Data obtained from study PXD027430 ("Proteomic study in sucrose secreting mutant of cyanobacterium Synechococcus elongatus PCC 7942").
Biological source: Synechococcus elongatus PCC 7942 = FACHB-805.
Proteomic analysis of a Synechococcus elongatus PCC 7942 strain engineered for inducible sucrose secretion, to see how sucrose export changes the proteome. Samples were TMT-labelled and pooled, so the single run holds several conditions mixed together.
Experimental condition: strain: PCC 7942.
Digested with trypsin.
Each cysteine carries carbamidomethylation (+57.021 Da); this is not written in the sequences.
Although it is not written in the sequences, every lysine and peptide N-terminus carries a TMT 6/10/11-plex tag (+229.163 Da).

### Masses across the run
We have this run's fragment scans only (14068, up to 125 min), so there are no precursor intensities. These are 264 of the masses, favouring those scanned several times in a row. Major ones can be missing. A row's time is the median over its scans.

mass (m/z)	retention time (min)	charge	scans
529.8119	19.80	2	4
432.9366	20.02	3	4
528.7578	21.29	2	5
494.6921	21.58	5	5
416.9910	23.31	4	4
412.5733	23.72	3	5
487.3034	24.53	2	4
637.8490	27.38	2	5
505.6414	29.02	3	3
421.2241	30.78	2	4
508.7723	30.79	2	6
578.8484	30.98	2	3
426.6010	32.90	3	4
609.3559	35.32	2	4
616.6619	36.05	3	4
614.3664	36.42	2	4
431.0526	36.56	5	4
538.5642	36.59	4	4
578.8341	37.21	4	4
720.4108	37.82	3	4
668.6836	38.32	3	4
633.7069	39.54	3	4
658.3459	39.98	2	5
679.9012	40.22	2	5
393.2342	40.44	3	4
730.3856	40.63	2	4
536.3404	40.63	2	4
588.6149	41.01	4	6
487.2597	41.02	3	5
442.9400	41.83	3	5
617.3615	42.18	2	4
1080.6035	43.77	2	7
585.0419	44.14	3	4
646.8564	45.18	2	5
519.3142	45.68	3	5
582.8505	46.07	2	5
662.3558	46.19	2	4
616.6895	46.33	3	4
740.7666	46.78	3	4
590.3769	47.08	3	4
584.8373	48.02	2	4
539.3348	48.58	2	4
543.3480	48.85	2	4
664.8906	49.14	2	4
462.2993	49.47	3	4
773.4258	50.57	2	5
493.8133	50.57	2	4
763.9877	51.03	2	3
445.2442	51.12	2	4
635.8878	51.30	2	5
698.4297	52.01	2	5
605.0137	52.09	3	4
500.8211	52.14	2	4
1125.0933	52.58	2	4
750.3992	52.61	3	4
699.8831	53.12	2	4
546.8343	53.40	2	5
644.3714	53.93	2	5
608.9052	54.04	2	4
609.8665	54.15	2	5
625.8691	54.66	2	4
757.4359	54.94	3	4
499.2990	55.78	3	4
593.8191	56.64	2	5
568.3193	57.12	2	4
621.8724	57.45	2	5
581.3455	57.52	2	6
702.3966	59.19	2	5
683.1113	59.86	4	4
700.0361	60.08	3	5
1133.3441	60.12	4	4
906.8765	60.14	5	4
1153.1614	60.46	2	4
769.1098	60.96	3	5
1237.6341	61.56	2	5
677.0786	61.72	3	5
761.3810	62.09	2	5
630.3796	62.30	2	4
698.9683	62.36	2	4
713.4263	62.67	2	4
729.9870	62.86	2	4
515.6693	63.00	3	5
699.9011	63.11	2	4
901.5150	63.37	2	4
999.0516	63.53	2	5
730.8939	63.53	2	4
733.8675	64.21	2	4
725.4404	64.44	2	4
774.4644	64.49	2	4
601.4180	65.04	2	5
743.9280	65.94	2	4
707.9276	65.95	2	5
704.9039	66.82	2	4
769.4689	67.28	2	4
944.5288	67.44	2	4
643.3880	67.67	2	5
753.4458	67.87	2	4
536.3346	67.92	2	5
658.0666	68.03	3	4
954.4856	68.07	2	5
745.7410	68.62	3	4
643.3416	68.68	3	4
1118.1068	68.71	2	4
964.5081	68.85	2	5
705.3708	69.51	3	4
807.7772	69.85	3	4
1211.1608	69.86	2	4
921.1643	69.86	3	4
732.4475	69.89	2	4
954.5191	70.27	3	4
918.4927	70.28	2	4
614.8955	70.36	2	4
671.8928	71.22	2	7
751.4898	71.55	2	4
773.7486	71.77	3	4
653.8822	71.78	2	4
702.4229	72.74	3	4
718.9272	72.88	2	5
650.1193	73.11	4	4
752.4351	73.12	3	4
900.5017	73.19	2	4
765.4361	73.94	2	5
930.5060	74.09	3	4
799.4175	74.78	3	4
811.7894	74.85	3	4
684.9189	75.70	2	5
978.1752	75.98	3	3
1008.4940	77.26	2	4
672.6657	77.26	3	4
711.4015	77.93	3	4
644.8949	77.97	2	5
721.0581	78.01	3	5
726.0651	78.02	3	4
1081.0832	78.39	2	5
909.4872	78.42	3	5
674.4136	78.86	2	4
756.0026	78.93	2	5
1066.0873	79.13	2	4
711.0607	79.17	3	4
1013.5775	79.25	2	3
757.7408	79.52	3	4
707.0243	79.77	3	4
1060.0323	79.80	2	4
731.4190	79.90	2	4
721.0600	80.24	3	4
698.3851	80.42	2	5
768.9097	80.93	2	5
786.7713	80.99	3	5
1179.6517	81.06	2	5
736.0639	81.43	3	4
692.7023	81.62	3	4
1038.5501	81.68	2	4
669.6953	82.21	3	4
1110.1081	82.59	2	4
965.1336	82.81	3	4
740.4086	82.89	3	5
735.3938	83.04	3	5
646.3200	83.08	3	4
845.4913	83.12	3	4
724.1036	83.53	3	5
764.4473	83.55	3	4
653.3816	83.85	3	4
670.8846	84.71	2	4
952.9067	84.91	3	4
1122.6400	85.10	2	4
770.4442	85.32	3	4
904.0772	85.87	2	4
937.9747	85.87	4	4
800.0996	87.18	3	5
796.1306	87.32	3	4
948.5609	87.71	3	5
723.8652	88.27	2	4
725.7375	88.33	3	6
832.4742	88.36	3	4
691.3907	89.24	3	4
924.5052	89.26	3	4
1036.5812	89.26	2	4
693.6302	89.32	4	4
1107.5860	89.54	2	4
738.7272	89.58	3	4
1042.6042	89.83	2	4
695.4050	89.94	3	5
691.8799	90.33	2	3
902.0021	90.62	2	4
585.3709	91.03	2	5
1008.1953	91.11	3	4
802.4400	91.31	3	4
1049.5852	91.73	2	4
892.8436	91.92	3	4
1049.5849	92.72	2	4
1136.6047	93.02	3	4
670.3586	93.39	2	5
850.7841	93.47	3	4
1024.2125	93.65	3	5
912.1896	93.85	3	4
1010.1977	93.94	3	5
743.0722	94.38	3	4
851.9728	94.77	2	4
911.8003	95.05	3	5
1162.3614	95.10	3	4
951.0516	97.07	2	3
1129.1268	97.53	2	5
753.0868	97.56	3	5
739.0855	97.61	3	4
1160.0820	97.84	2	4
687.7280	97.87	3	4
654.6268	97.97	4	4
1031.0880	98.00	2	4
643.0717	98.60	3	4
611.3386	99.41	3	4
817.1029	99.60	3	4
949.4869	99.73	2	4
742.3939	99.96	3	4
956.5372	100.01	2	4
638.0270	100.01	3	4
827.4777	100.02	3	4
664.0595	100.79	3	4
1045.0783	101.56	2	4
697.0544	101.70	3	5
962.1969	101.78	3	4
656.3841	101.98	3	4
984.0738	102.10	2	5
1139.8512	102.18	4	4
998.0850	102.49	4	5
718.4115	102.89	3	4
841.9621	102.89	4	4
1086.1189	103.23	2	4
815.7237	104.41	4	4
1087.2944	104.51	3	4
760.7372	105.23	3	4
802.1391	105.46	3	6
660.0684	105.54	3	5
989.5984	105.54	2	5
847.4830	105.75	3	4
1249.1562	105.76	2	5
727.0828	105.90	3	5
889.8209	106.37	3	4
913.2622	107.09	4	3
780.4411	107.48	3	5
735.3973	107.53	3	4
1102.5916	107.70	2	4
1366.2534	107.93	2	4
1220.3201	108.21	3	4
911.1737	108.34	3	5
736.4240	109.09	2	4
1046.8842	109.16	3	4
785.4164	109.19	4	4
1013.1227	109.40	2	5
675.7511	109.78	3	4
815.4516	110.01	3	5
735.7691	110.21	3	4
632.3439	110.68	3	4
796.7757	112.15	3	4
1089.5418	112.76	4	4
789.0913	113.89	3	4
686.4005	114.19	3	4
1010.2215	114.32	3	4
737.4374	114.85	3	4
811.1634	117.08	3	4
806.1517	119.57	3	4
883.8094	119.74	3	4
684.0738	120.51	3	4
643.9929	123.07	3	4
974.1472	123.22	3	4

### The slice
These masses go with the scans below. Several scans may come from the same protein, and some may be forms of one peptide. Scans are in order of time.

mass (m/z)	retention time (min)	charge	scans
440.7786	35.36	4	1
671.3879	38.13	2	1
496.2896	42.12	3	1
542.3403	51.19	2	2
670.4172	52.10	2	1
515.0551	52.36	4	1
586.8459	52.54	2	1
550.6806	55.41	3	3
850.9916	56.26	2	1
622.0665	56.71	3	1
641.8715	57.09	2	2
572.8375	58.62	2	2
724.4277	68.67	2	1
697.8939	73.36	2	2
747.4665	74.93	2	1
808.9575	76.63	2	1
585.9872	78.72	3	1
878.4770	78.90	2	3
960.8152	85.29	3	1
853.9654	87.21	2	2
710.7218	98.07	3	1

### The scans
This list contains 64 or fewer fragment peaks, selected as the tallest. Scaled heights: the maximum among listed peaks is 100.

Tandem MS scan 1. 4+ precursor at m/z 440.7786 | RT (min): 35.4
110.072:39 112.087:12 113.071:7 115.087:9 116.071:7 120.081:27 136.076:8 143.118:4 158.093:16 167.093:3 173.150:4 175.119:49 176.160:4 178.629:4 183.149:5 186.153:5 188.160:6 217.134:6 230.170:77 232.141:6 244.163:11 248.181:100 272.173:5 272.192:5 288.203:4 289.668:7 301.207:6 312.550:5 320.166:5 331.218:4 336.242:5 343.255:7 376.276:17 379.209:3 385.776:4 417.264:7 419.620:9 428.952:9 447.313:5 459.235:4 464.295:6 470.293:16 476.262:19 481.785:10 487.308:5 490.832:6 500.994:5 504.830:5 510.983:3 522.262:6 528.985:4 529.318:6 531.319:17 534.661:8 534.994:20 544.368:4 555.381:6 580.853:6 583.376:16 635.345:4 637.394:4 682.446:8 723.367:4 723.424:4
Peak assignments:
  175.12 y1 +R
  232.14 y2 +G
  379.21 y3 +F
  476.26 y4 +P
  417.26 y5(2+) +K
  481.79 y6(2+) +E
  531.32 y7(2+) +V
  580.85 y8(2+) +V
  637.39 y9(2+) +L
  331.22 b1 +T
  244.16 b2(2+) +R
  464.30 b6(2+)
  428.95 b7(3+) +K
  158.09 y1-17
  459.24 y4-17
  470.29 b2-17
  583.38 b3-17
  682.45 b4-17
  112.09 Imm-R-17
  120.08 Imm-F
  230.17 intact tag
Top hit: TRLVVEKPFGR, probability 0.99

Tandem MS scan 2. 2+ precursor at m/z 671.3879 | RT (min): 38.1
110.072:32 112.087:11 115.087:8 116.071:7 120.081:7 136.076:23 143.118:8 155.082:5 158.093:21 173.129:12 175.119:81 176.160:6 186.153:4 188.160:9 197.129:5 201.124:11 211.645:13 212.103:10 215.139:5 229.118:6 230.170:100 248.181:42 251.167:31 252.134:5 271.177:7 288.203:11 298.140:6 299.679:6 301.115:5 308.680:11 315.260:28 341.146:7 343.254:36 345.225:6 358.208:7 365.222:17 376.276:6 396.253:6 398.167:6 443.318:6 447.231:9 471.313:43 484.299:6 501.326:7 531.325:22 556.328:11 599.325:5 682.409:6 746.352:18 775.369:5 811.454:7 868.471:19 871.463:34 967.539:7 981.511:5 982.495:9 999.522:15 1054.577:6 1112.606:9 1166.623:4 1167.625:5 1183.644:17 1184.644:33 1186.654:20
Peak assignments:
  175.12 y1 +R
  288.20 y2 +L
  531.33 y5 +GVS
  871.46 y8 +PNE
  999.52 y9 +Q
  343.25 b1 +I
  471.31 b2 +Q
  682.41 b4 +PN
  811.45 b5 +E
  868.47 b6 +G
  967.54 b7 +V
  1054.58 b8 +S
  158.09 y1-17
  271.18 y2-17
  358.21 y3-17
  981.51 y9-18
  982.50 y9-17
  315.26 a1
  443.32 a2
  301.12 int(NEG)
  341.15 int(PNE)
  398.17 int(PNEG)
  112.09 Imm-R-17
  230.17 intact tag
Top hit: IQPNEGVSLR, probability 0.99

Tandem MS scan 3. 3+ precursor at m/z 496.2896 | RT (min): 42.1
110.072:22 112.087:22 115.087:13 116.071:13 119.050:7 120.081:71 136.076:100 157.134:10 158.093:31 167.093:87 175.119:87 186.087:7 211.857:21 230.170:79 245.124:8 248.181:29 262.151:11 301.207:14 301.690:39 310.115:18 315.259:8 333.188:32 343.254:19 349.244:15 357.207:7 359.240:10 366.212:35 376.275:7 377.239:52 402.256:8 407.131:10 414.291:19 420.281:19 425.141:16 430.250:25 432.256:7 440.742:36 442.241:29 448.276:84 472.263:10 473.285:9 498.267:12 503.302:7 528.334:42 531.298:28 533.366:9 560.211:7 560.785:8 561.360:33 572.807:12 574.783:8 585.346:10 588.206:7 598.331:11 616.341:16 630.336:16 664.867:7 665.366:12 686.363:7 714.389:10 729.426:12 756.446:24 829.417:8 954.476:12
Peak assignments:
  175.12 y1 +R
  333.19 y3 +GT
  301.69 y5(2+) +LR
  366.21 y6(2+) +E
  572.81 y10(2+)
  343.25 b1 +L
  414.29 b2 +A
  528.33 b3 +N
  756.45 b5 +LD
  158.09 y1-17
  472.26 y4-17
  585.35 y5-17
  714.39 y6-17
  357.21 y6-18(2+)
  829.42 y7-17
  315.26 a1
  112.09 Imm-R-17
  230.17 intact tag
Top hit: LANLDELRGTR, probability 0.99

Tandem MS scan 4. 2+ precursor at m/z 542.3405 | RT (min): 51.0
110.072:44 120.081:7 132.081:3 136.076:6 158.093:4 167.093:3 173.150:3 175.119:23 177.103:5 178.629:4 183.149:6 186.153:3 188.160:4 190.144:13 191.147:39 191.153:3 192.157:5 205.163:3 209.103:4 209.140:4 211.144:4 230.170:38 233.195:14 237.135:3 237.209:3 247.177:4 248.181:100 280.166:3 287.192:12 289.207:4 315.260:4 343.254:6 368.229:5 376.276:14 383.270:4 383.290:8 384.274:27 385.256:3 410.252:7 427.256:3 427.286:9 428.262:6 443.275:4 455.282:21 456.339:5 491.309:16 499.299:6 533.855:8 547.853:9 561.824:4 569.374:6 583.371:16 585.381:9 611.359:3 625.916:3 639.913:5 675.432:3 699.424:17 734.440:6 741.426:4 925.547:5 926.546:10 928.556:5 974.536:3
Peak assignments:
  175.12 y1 +R
  385.26 y3 +PL
  499.30 y4 +N
  741.43 y6 +LE
  343.25 b1 +L
  456.34 b2 +L
  585.38 b3 +E
  699.42 b4 +N
  158.09 y1-17
  368.23 y3-17
  315.26 a1
  230.17 intact tag
Top hit: LLENPLR, probability 0.90

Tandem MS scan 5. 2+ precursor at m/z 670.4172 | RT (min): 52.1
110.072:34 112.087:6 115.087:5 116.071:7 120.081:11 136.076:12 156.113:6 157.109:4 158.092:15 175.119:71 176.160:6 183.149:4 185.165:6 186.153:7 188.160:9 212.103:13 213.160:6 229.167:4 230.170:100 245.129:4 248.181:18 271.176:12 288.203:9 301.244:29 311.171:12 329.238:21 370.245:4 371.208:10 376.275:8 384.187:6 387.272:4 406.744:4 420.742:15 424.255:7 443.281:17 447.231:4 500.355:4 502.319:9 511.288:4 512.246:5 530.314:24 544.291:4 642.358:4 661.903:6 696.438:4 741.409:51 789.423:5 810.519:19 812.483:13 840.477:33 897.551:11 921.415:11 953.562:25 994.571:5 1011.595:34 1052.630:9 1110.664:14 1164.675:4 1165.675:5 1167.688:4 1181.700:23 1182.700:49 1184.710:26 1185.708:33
Peak assignments:
  175.12 y1 +R
  288.20 y2 +L
  387.27 y3 +V
  500.36 y4 +L
  810.52 y7 +PNV
  897.55 y8 +S
  1011.60 y9 +N
  329.24 b1 +V
  443.28 b2 +N
  530.31 b3 +S
  741.41 b5 +PN
  840.48 b6 +V
  953.56 b7 +L
  1052.63 b8 +V
  157.11 y1-18
  158.09 y1-17
  271.18 y2-17
  370.25 y3-17
  696.44 y6-17
  994.57 y9-17
  301.24 a1
  502.32 a3
  812.48 a6
  661.90 precursor-17(2+)
  185.17 int(VL-28)
  212.10 int(PN)
  213.16 int(VL)
  311.17 int(PNV)
  424.26 int(PNVL)
  112.09 Imm-R-17
  230.17 intact tag
Top hit: VNSPNVLVLR, probability 0.99
Likely also present: GQEFDDHYFGAIPER, 3+, precursor 670.66. Ions: b3 544.29, y6 642.36, y7 789.42, b6 921.42

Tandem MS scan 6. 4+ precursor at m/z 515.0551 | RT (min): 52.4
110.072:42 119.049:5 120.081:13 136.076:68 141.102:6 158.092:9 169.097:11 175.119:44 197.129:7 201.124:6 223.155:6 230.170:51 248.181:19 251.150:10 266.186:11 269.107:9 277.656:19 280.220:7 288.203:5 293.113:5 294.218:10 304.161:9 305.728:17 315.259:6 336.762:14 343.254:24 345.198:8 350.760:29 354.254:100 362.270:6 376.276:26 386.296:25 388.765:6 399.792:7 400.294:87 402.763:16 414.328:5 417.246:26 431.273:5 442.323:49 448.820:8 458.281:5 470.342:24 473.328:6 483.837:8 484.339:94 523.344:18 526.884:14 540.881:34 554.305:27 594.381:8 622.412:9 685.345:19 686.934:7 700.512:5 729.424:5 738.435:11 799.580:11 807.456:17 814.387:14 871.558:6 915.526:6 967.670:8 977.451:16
Peak assignments:
  175.12 y1 +R
  304.16 y2 +E
  417.25 y3 +L
  554.31 y4 +H
  277.66 y4(2+)
  685.35 y5 +M
  814.39 y6 +E
  977.45 y7 +Y
  294.22 b1(2+) +K
  700.51 b2 +L
  350.76 b2(2+)
  799.58 b3 +V
  400.29 b3(2+)
  448.82 b4(2+) +P
  967.67 b5 +A
  484.34 b5(2+)
  540.88 b6(2+) +I
  622.41 b7(2+) +Y
  686.93 b8(2+) +E
  158.09 y1-17
  141.10 int(PA-28)
  169.10 int(PA)
  197.13 int(VP)
  223.16 int(HL-28)
  251.15 int(HL)
  269.11 int(MH)
  293.11 int(YE)
  110.07 Imm-H
  136.08 Imm-Y
  230.17 intact tag
Top hit: KLVPAIYEMHLER, probability 0.99

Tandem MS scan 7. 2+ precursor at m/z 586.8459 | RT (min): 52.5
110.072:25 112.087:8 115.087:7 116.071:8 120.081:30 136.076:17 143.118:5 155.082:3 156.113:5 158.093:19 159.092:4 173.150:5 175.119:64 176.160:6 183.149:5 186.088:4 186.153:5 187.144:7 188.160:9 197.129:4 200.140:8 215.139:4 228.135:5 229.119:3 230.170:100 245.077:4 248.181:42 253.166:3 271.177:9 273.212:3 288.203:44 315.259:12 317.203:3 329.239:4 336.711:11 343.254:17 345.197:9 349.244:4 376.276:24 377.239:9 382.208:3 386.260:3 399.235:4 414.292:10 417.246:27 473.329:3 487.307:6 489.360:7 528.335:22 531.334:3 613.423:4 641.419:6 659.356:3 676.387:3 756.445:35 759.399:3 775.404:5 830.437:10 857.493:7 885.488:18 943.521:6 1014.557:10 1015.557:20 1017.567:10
Against scan 3, the neutral mass is about 314.17 Da lighter. Shared peaks include that scan's b1, b2, b3, b5 and y1.
Peak assignments:
  175.12 y1 +R
  288.20 y2 +L
  417.25 y3 +E
  759.40 y6 +NLD
  830.44 y7 +A
  343.25 b1 +L
  414.29 b2 +A
  528.34 b3 +N
  641.42 b4 +L
  756.45 b5 +D
  885.49 b6 +E
  158.09 y1-17
  271.18 y2-17
  399.24 y3-18
  315.26 a1
  613.42 a4
  857.49 a6
  112.09 Imm-R-17
  230.17 intact tag
Top hit: LANLDELR, probability 0.99

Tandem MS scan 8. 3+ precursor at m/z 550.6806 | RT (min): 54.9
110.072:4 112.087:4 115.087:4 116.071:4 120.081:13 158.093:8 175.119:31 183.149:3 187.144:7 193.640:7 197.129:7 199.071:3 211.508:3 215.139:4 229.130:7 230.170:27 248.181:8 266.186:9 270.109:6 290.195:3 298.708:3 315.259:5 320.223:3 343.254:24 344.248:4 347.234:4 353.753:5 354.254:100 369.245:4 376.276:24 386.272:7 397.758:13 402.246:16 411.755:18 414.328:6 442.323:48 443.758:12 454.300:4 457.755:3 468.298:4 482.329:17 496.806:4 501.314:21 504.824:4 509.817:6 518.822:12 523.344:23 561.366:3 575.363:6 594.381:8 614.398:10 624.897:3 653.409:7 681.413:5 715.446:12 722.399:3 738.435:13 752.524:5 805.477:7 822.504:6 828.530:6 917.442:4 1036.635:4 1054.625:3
Peak assignments:
  175.12 y1 +R
  402.25 y4 +GVA
  501.31 y5 +V
  614.40 y6 +I
  715.45 y7 +T
  828.53 y8 +L
  1054.63 y10 +PE
  386.27 b1 +R
  193.64 b1(2+)
  298.71 b3(2+) +LP
  347.23 b4(2+) +P
  822.50 b5 +E
  411.76 b5(2+)
  468.30 b6(2+) +L
  1036.64 b7 +T
  518.82 b7(2+)
  575.36 b8(2+) +I
  624.90 b9(2+) +V
  653.41 b10(2+) +G
  158.09 y1-17
  229.13 y2-17
  482.33 b2-17
  290.20 b3-17(2+)
  805.48 b5-17
  509.82 b7-18(2+)
  112.09 Imm-R-17
  230.17 intact tag
Top hit: RLPPELTIVGVAR, probability 0.99

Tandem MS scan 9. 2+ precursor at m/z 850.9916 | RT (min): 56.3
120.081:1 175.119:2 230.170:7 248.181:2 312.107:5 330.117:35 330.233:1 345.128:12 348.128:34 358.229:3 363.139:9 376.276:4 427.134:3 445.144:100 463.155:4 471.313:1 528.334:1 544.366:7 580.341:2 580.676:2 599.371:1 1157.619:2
Peak assignments:
  376.28 y1 +K
  544.37 y3 +PA
  358.23 b1 +Q
  471.31 b2 +L
  528.33 b3 +G
  599.37 b4 +A
  1157.62 b10
  330.23 a1
  230.17 intact tag
Top hit: QLGAAGMLADPAK, probability 0.90

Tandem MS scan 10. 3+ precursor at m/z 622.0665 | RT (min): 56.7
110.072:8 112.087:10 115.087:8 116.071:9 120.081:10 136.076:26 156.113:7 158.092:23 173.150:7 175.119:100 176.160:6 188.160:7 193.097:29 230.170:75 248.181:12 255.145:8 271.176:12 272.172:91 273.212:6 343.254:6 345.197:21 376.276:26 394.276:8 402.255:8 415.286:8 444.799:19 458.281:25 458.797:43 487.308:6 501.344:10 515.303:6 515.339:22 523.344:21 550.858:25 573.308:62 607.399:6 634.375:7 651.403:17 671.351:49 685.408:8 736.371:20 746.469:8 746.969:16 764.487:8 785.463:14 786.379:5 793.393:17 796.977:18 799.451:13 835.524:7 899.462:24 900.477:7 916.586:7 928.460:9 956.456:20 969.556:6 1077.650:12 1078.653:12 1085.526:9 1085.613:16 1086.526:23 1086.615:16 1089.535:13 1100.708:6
Peak assignments:
  376.28 y1 +K
  523.34 y2 +F
  651.40 y3 +Q
  764.49 y4 +I
  835.52 y5 +A
  1077.65 y7 +EI
  394.28 b3(2+) +KVT
  916.59 b4 +E
  458.80 b4(2+)
  515.34 b5(2+) +I
  1100.71 b6 +A
  550.86 b6(2+)
  607.40 b7(2+) +I
  634.38 y3-17
  120.08 Imm-F
  230.17 intact tag
  1078.65 y7 isotope
Top hit: KVTEIAIQFK, probability 0.99
Likely also present: LDLNNIGVR, 2+, precursor 621.87. Ions: y1 175.12, b2 458.28, b4 685.41, y7 785.46, b5 799.45, b7 969.56

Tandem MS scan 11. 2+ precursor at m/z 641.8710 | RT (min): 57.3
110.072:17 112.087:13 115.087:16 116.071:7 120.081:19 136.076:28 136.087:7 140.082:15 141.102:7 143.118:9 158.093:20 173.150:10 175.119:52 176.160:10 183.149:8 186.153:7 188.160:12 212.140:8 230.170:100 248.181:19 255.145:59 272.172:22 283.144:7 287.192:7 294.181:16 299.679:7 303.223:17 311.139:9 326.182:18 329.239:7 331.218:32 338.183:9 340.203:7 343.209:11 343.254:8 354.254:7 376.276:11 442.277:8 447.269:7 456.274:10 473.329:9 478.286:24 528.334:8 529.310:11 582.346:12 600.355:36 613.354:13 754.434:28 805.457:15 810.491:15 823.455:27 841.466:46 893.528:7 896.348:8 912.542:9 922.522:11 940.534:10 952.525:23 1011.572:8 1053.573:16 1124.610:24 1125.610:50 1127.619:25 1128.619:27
Peak assignments:
  175.12 y1 +R
  272.17 y2 +P
  343.21 y3 +A
  442.28 y4 +V
  529.31 y5 +S
  805.46 y7 +YL
  952.53 y8 +F
  331.22 b1 +T
  478.29 b2 +F
  754.43 b4 +YL
  841.47 b5 +S
  940.53 b6 +V
  1011.57 b7 +A
  158.09 y1-17
  255.15 y2-17
  326.18 y3-17
  823.46 b5-18
  922.52 b6-18
  303.22 a1
  613.35 a3
  912.54 a6
  283.14 int(FY-28)
  311.14 int(FY)
  112.09 Imm-R-17
  120.08 Imm-F
  136.08 Imm-Y
  230.17 intact tag
Top hit: TFYLSVAPR, probability 0.99

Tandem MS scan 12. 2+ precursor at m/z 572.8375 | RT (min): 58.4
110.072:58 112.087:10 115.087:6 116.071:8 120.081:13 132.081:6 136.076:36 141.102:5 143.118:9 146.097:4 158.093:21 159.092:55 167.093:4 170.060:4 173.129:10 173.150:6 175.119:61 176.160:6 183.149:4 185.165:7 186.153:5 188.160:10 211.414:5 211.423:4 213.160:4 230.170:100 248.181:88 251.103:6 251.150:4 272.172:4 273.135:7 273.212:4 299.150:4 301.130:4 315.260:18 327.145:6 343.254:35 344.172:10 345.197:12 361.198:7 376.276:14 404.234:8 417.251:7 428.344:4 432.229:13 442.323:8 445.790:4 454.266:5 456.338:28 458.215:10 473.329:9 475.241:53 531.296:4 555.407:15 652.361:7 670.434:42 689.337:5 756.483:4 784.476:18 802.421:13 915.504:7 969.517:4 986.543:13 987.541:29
Peak assignments:
  175.12 y1 +R
  361.20 y2 +W
  475.24 y3 +N
  689.34 y5 +VD
  802.42 y6 +L
  343.25 b1 +L
  456.34 b2 +L
  555.41 b3 +V
  670.43 b4 +D
  784.48 b5 +N
  158.09 y1-17
  344.17 y2-17
  458.22 y3-17
  315.26 a1
  428.34 a2
  756.48 a5
  112.09 Imm-R-17
  159.09 Imm-W
  230.17 intact tag
Top hit: LLVDNWR, probability 0.99

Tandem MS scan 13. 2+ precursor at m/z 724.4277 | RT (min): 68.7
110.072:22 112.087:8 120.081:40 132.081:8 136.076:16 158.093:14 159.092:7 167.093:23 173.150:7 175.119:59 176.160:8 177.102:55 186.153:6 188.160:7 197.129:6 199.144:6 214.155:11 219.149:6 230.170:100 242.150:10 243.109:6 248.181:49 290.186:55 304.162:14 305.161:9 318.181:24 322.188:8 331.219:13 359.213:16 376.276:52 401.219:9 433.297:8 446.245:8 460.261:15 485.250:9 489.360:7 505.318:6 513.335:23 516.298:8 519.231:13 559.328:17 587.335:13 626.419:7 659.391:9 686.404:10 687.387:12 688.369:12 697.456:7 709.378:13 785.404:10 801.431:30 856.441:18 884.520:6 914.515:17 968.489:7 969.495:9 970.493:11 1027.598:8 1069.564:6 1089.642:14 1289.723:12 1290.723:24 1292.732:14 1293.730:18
Peak assignments:
  175.12 y1 +R
  322.19 y2 +F
  1089.64 y9
  359.21 b1 +E
  460.26 b2 +T
  559.33 b3 +V
  687.39 b4 +Q
  801.43 b5 +N
  914.52 b6 +L
  1027.60 b7 +L
  158.09 y1-17
  305.16 y2-17
  331.22 a1
  659.39 a4
  112.09 Imm-R-17
  120.08 Imm-F
  230.17 intact tag
Top hit: ETVQNLLVFR, probability 0.99

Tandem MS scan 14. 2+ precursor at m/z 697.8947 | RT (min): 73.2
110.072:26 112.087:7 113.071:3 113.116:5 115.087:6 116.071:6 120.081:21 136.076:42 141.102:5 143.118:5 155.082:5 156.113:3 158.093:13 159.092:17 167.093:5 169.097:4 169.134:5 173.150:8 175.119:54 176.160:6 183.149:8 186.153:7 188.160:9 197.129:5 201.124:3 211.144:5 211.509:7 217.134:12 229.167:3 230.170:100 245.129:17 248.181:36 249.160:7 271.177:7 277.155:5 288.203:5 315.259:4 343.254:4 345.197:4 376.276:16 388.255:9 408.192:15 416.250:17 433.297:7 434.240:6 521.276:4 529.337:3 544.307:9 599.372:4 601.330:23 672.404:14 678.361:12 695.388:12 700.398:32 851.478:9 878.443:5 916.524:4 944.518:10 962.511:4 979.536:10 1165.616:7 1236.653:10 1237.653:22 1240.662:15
Peak assignments:
  175.12 y1 +R
  288.20 y2 +L
  695.39 y5 +PFY
  851.48 y7 +GV
  979.54 y8 +Q
  416.25 b1 +W
  544.31 b2 +Q
  601.33 b3 +G
  700.40 b4 +V
  944.52 b6 +PF
  158.09 y1-17
  271.18 y2-17
  434.24 y3-17
  678.36 y5-17
  962.51 y8-17
  388.26 a1
  672.40 a4
  916.52 a6
  169.13 int(VP-28)
  197.13 int(VP)
  217.13 int(PF-28)
  245.13 int(PF)
  249.16 int(YL-28)
  277.16 int(YL)
  408.19 int(PFY)
  521.28 int(PFYL)
  112.09 Imm-R-17
  120.08 Imm-F
  136.08 Imm-Y
  159.09 Imm-W
  230.17 intact tag
Top hit: WQGVPFYLR, probability 0.99

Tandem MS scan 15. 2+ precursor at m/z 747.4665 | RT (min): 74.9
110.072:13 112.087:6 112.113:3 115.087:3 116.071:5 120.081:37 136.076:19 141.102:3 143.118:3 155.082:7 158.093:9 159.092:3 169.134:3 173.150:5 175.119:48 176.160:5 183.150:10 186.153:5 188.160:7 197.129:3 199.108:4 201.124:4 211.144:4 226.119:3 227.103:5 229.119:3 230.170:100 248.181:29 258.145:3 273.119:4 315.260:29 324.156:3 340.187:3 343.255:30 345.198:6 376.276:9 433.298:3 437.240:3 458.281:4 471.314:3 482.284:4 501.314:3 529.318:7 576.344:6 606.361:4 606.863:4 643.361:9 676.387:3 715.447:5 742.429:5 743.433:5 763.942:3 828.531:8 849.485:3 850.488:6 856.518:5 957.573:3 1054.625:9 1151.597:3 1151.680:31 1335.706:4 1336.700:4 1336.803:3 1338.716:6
Against scan 8, the neutral mass is about 156.10 Da lighter. Shared peaks include that scan's y1, y5, y7, y8 and y10.
Peak assignments:
  175.12 y1 +R
  501.31 y5
  715.45 y7 +TI
  828.53 y8 +L
  957.57 y9 +E
  1054.63 y10 +P
  1151.68 y11 +P
  576.34 y11(2+)
  343.26 b1 +L
  158.09 y1-17
  315.26 a1
  324.16 int(PPE)
  340.19 int(PEL)
  437.24 int(PPEL)
  112.09 Imm-R-17
  230.17 intact tag
Top hit: LPPELTIVGVAR, probability 0.99

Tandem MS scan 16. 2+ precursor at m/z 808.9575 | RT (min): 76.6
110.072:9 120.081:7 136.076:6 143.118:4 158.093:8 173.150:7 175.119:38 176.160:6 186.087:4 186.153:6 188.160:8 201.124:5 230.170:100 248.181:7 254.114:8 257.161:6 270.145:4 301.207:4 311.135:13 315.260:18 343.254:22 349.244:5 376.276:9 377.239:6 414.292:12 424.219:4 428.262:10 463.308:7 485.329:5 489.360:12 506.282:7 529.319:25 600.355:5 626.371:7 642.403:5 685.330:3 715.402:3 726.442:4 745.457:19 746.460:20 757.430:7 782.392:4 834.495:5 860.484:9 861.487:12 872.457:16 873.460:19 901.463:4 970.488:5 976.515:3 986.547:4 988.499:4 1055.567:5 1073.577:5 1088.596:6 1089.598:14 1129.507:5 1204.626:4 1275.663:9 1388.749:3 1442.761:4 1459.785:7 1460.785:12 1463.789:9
Peak assignments:
  175.12 y1 +R
  745.46 y7
  860.48 y8 +D
  1088.60 y10 +ID
  343.25 b1 +L
  414.29 b2 +A
  529.32 b3 +D
  642.40 b4 +I
  757.43 b5 +D
  872.46 b6 +D
  158.09 y1-17
  257.16 y2-17
  315.26 a1
  230.17 intact tag
Top hit: LADIDDLSLSAVR, probability 0.99

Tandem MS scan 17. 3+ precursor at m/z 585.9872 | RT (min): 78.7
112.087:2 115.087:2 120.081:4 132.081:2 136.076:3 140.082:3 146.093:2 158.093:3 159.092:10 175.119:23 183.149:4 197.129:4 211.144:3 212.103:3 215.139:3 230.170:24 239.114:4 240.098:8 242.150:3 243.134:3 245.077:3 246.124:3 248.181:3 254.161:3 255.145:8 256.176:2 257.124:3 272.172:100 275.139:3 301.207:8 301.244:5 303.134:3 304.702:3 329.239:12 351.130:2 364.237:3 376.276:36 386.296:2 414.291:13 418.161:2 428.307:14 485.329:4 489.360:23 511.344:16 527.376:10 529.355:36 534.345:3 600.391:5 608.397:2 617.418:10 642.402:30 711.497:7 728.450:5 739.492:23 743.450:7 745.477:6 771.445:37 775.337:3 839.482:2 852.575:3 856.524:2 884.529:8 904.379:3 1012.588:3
Peak assignments:
  175.12 y1 +R
  272.17 y2 +P
  775.34 y6
  904.38 y7 +E
  329.24 b1 +V
  428.31 b2 +V
  529.36 b3 +T
  739.49 b5 +PL
  852.58 b6 +L
  158.09 y1-17
  254.16 y2-18
  255.15 y2-17
  511.34 b3-18
  608.40 b4-18
  301.24 a1
  711.50 a5
  183.15 int(PL-28)
  211.14 int(PL)
  215.14 int(LE-28)
  243.13 int(LE)
  112.09 Imm-R-17
  159.09 Imm-W
  230.17 intact tag
Top hit: VVTPLLESWDDPR, probability 0.99
Likely also present: ALIDELQQQLK, 3+, precursor 586.36. Ions: y1 376.28, b2 414.29, y2 489.36, b3 527.38, y3 617.42, b4 642.40, y4 745.48, b5 771.45, b6 884.53, b7 1012.59

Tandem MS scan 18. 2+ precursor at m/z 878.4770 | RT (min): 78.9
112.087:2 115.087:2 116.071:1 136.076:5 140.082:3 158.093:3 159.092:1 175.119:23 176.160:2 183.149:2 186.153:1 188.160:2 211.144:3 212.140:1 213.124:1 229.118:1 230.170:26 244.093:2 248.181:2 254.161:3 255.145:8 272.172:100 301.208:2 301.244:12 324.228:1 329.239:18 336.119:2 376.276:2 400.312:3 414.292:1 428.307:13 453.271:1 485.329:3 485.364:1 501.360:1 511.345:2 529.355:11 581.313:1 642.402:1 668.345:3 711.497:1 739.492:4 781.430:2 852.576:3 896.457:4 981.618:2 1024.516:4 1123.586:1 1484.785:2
The same neutral mass as scan 17, at another charge and at about the same time. Shared peaks include scan 17's b1, b2, b3, b5, b6, y1 and y2.
Peak assignments:
  175.12 y1 +R
  272.17 y2 +P
  329.24 b1 +V
  428.31 b2 +V
  529.36 b3 +T
  739.49 b5 +PL
  852.58 b6 +L
  981.62 b7 +E
  1484.79 b11
  158.09 y1-17
  254.16 y2-18
  255.15 y2-17
  511.35 b3-18
  301.24 a1
  400.31 a2
  501.36 a3
  711.50 a5
  183.15 int(PL-28)
  211.14 int(PL)
  324.23 int(PLL)
  453.27 int(PLLE)
  112.09 Imm-R-17
  159.09 Imm-W
  230.17 intact tag
Top hit: VVTPLLESWDDPR, probability 0.99

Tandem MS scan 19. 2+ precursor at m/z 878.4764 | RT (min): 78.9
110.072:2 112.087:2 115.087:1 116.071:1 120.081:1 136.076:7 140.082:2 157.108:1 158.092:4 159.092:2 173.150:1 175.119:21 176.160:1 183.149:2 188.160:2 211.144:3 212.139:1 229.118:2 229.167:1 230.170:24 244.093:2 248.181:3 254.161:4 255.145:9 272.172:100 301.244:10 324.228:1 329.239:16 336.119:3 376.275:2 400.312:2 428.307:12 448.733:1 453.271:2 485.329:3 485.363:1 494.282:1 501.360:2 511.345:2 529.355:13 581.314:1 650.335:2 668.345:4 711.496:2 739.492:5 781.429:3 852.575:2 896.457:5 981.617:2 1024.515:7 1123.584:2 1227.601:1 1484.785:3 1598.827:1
The same precursor as scan 18 and at about the same time. Shared peaks include that scan's b2, b3, b5, b6, b7, b11, y1 and y2.
Peak assignments:
  175.12 y1 +R
  272.17 y2 +P
  1227.60 y10
  329.24 b1 +V
  428.31 b2 +V
  529.36 b3 +T
  739.49 b5 +PL
  852.58 b6 +L
  981.62 b7 +E
  1484.79 b11
  157.11 y1-18
  158.09 y1-17
  254.16 y2-18
  255.15 y2-17
  511.35 b3-18
  301.24 a1
  400.31 a2
  501.36 a3
  711.50 a5
  183.15 int(PL-28)
  211.14 int(PL)
  324.23 int(PLL)
  453.27 int(PLLE)
  112.09 Imm-R-17
  159.09 Imm-W
  230.17 intact tag
Top hit: VVTPLLESWDDPR, probability 0.99

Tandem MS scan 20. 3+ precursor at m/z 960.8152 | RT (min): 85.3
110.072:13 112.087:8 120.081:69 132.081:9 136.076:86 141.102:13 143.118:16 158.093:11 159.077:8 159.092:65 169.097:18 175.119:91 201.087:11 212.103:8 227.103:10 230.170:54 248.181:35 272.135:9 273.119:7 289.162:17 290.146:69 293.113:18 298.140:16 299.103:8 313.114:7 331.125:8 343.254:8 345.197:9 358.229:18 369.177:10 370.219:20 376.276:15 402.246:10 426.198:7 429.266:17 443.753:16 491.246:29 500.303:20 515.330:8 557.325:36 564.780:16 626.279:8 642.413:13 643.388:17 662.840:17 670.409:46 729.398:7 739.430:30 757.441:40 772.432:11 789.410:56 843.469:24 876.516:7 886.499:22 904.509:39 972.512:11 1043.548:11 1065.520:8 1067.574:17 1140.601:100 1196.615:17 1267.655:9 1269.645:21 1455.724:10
Peak assignments:
  175.12 y1 +R
  289.16 y2 +N
  402.25 y3 +I
  515.33 y4 +L
  643.39 y5 +Q
  772.43 y6 +E
  843.47 y7 +A
  972.51 y8 +E
  1043.55 y9 +A
  1140.60 y10 +P
  1269.65 y11 +E
  1455.72 y12 +W
  358.23 b1 +Q
  429.27 b2 +A
  500.30 b3 +A
  557.33 b4 +G
  670.41 b5 +I
  757.44 b6 +S
  904.51 b7 +F
  1067.57 b8 +Y
  1196.62 b9 +E
  1267.66 b10 +A
  158.09 y1-17
  272.14 y2-17
  739.43 b6-18
  886.50 b7-18
  642.41 a5
  876.52 a7
  141.10 int(PA-28)
  159.08 int(GT)
  169.10 int(PA)
  201.09 int(EA)
  227.10 int(EP)
  293.11 int(YE)
  298.14 int(EPA)
  369.18 int(PAEA)
  626.28 int(PAEAEQ)
  112.09 Imm-R-17
  120.08 Imm-F
  136.08 Imm-Y
  159.09 Imm-W
  230.17 intact tag
Top hit: QAAGISFYEAGTWEPAEAEQLINR, probability 0.99

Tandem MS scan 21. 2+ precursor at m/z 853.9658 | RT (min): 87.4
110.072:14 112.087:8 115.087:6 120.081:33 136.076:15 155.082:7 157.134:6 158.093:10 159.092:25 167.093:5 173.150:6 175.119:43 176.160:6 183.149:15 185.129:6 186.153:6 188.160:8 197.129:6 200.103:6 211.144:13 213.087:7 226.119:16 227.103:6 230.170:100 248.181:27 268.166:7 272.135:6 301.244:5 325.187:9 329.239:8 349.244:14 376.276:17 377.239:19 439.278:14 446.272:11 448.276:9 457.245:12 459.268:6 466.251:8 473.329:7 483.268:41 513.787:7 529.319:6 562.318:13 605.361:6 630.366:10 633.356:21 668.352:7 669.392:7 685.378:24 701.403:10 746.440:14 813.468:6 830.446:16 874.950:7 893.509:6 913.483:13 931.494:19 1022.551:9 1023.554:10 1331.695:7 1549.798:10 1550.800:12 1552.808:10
Peak assignments:
  175.12 y1 +R
  685.38 y5
  377.24 b1 +F
  448.28 b2 +A
  562.32 b3 +N
  633.36 b4 +A
  746.44 b5 +I
  893.51 b6 +F
  1022.55 b7 +E
  158.09 y1-17
  272.14 y2-17
  668.35 y5-17
  349.24 a1
  605.36 a4
  112.09 Imm-R-17
  120.08 Imm-F
  159.09 Imm-W
  230.17 intact tag
  1023.55 b7 isotope
Top hit: FANAIFEPLWNR, probability 0.99

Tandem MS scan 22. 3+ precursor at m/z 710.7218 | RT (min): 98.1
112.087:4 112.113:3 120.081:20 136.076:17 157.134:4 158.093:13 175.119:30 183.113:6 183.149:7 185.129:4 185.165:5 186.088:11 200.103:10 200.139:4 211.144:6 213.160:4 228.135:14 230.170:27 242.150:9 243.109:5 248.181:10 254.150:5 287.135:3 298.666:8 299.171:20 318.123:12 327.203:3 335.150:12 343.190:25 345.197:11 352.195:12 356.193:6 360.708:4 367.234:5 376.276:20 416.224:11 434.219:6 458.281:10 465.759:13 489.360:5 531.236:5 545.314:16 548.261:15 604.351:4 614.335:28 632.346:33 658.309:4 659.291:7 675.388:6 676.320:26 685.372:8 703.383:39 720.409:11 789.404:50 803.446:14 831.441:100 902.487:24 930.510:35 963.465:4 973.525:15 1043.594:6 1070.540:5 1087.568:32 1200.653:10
Peak assignments:
  175.12 y1 +R
  335.15 y2 +C
  434.22 y3 +V
  548.26 y4 +N
  676.32 y5 +Q
  789.40 y6 +L
  902.49 y7 +I
  973.53 y8 +A
  1087.57 y9 +N
  1200.65 y10 +L
  345.20 b1 +D
  458.28 b2 +L
  545.31 b3 +S
  632.35 b4 +S
  703.38 b5 +A
  831.44 b6 +Q
  930.51 b7 +V
  1043.59 b8 +L
  158.09 y1-17
  318.12 y2-17
  531.24 y4-17
  659.29 y5-17
  1070.54 y9-17
  614.34 b4-18
  685.37 b5-18
  604.35 a4
  675.39 a5
  803.45 a6
  157.13 int(AI-28)
  185.13 int(AI)
  185.17 int(VL-28)
  186.09 int(NA)
  200.10 int(AQ)
  200.14 int(QV-28)
  213.16 int(VL)
  228.14 int(QV)
  242.15 int(LQ)
  243.11 int(QN)
  287.14 int(SAQ)
  299.17 int(AQV)
  327.20 int(VLN)
  356.19 int(LQN)
  112.09 Imm-R-17
  230.17 intact tag
Top hit: DLSSAQVLNAILQNVCR, probability 0.99

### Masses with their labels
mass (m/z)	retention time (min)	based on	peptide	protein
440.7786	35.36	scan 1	TRLVVEKPFGR	zwf
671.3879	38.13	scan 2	IQPNEGVSLR	zwf
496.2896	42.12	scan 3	LANLDELRGTR	zwf
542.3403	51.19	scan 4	LLENPLR	zwf
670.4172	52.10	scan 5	VNSPNVLVLR	zwf
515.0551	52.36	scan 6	KLVPAIYEMHLER	zwf
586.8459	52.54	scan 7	LANLDELR	zwf
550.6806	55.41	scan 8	RLPPELTIVGVAR	zwf
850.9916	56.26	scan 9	QLGAAGMLADPAK	zwf
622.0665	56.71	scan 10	KVTEIAIQFK	zwf
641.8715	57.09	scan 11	TFYLSVAPR	zwf
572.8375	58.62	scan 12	LLVDNWR	zwf
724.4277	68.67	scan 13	ETVQNLLVFR	zwf
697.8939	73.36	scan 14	WQGVPFYLR	zwf
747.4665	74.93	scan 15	LPPELTIVGVAR	zwf
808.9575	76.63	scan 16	LADIDDLSLSAVR	zwf
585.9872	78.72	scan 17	VVTPLLESWDDPR	zwf
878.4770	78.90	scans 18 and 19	VVTPLLESWDDPR	zwf
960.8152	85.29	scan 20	QAAGISFYEAGTWEPAEAEQLINR	zwf
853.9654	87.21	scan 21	FANAIFEPLWNR	zwf
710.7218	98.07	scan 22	DLSSAQVLNAILQNVCR	zwf

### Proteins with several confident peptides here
- Scans 1, 2, 3, 4, 5, 6, 7, 8, 9, 10, 11, 12, 13, 14, 15, 16, 17, 18, 19, 20, 21 and 22: 20 peptides of Glucose-6-phosphate 1-dehydrogenase (zwf, P29686). These scans cover residues 5-11, 38-63, 119-129, 133-141, 149-189, 203-224, 294-306, 342-357, 365-374, 388-407 and 467-503 of its 511 residues.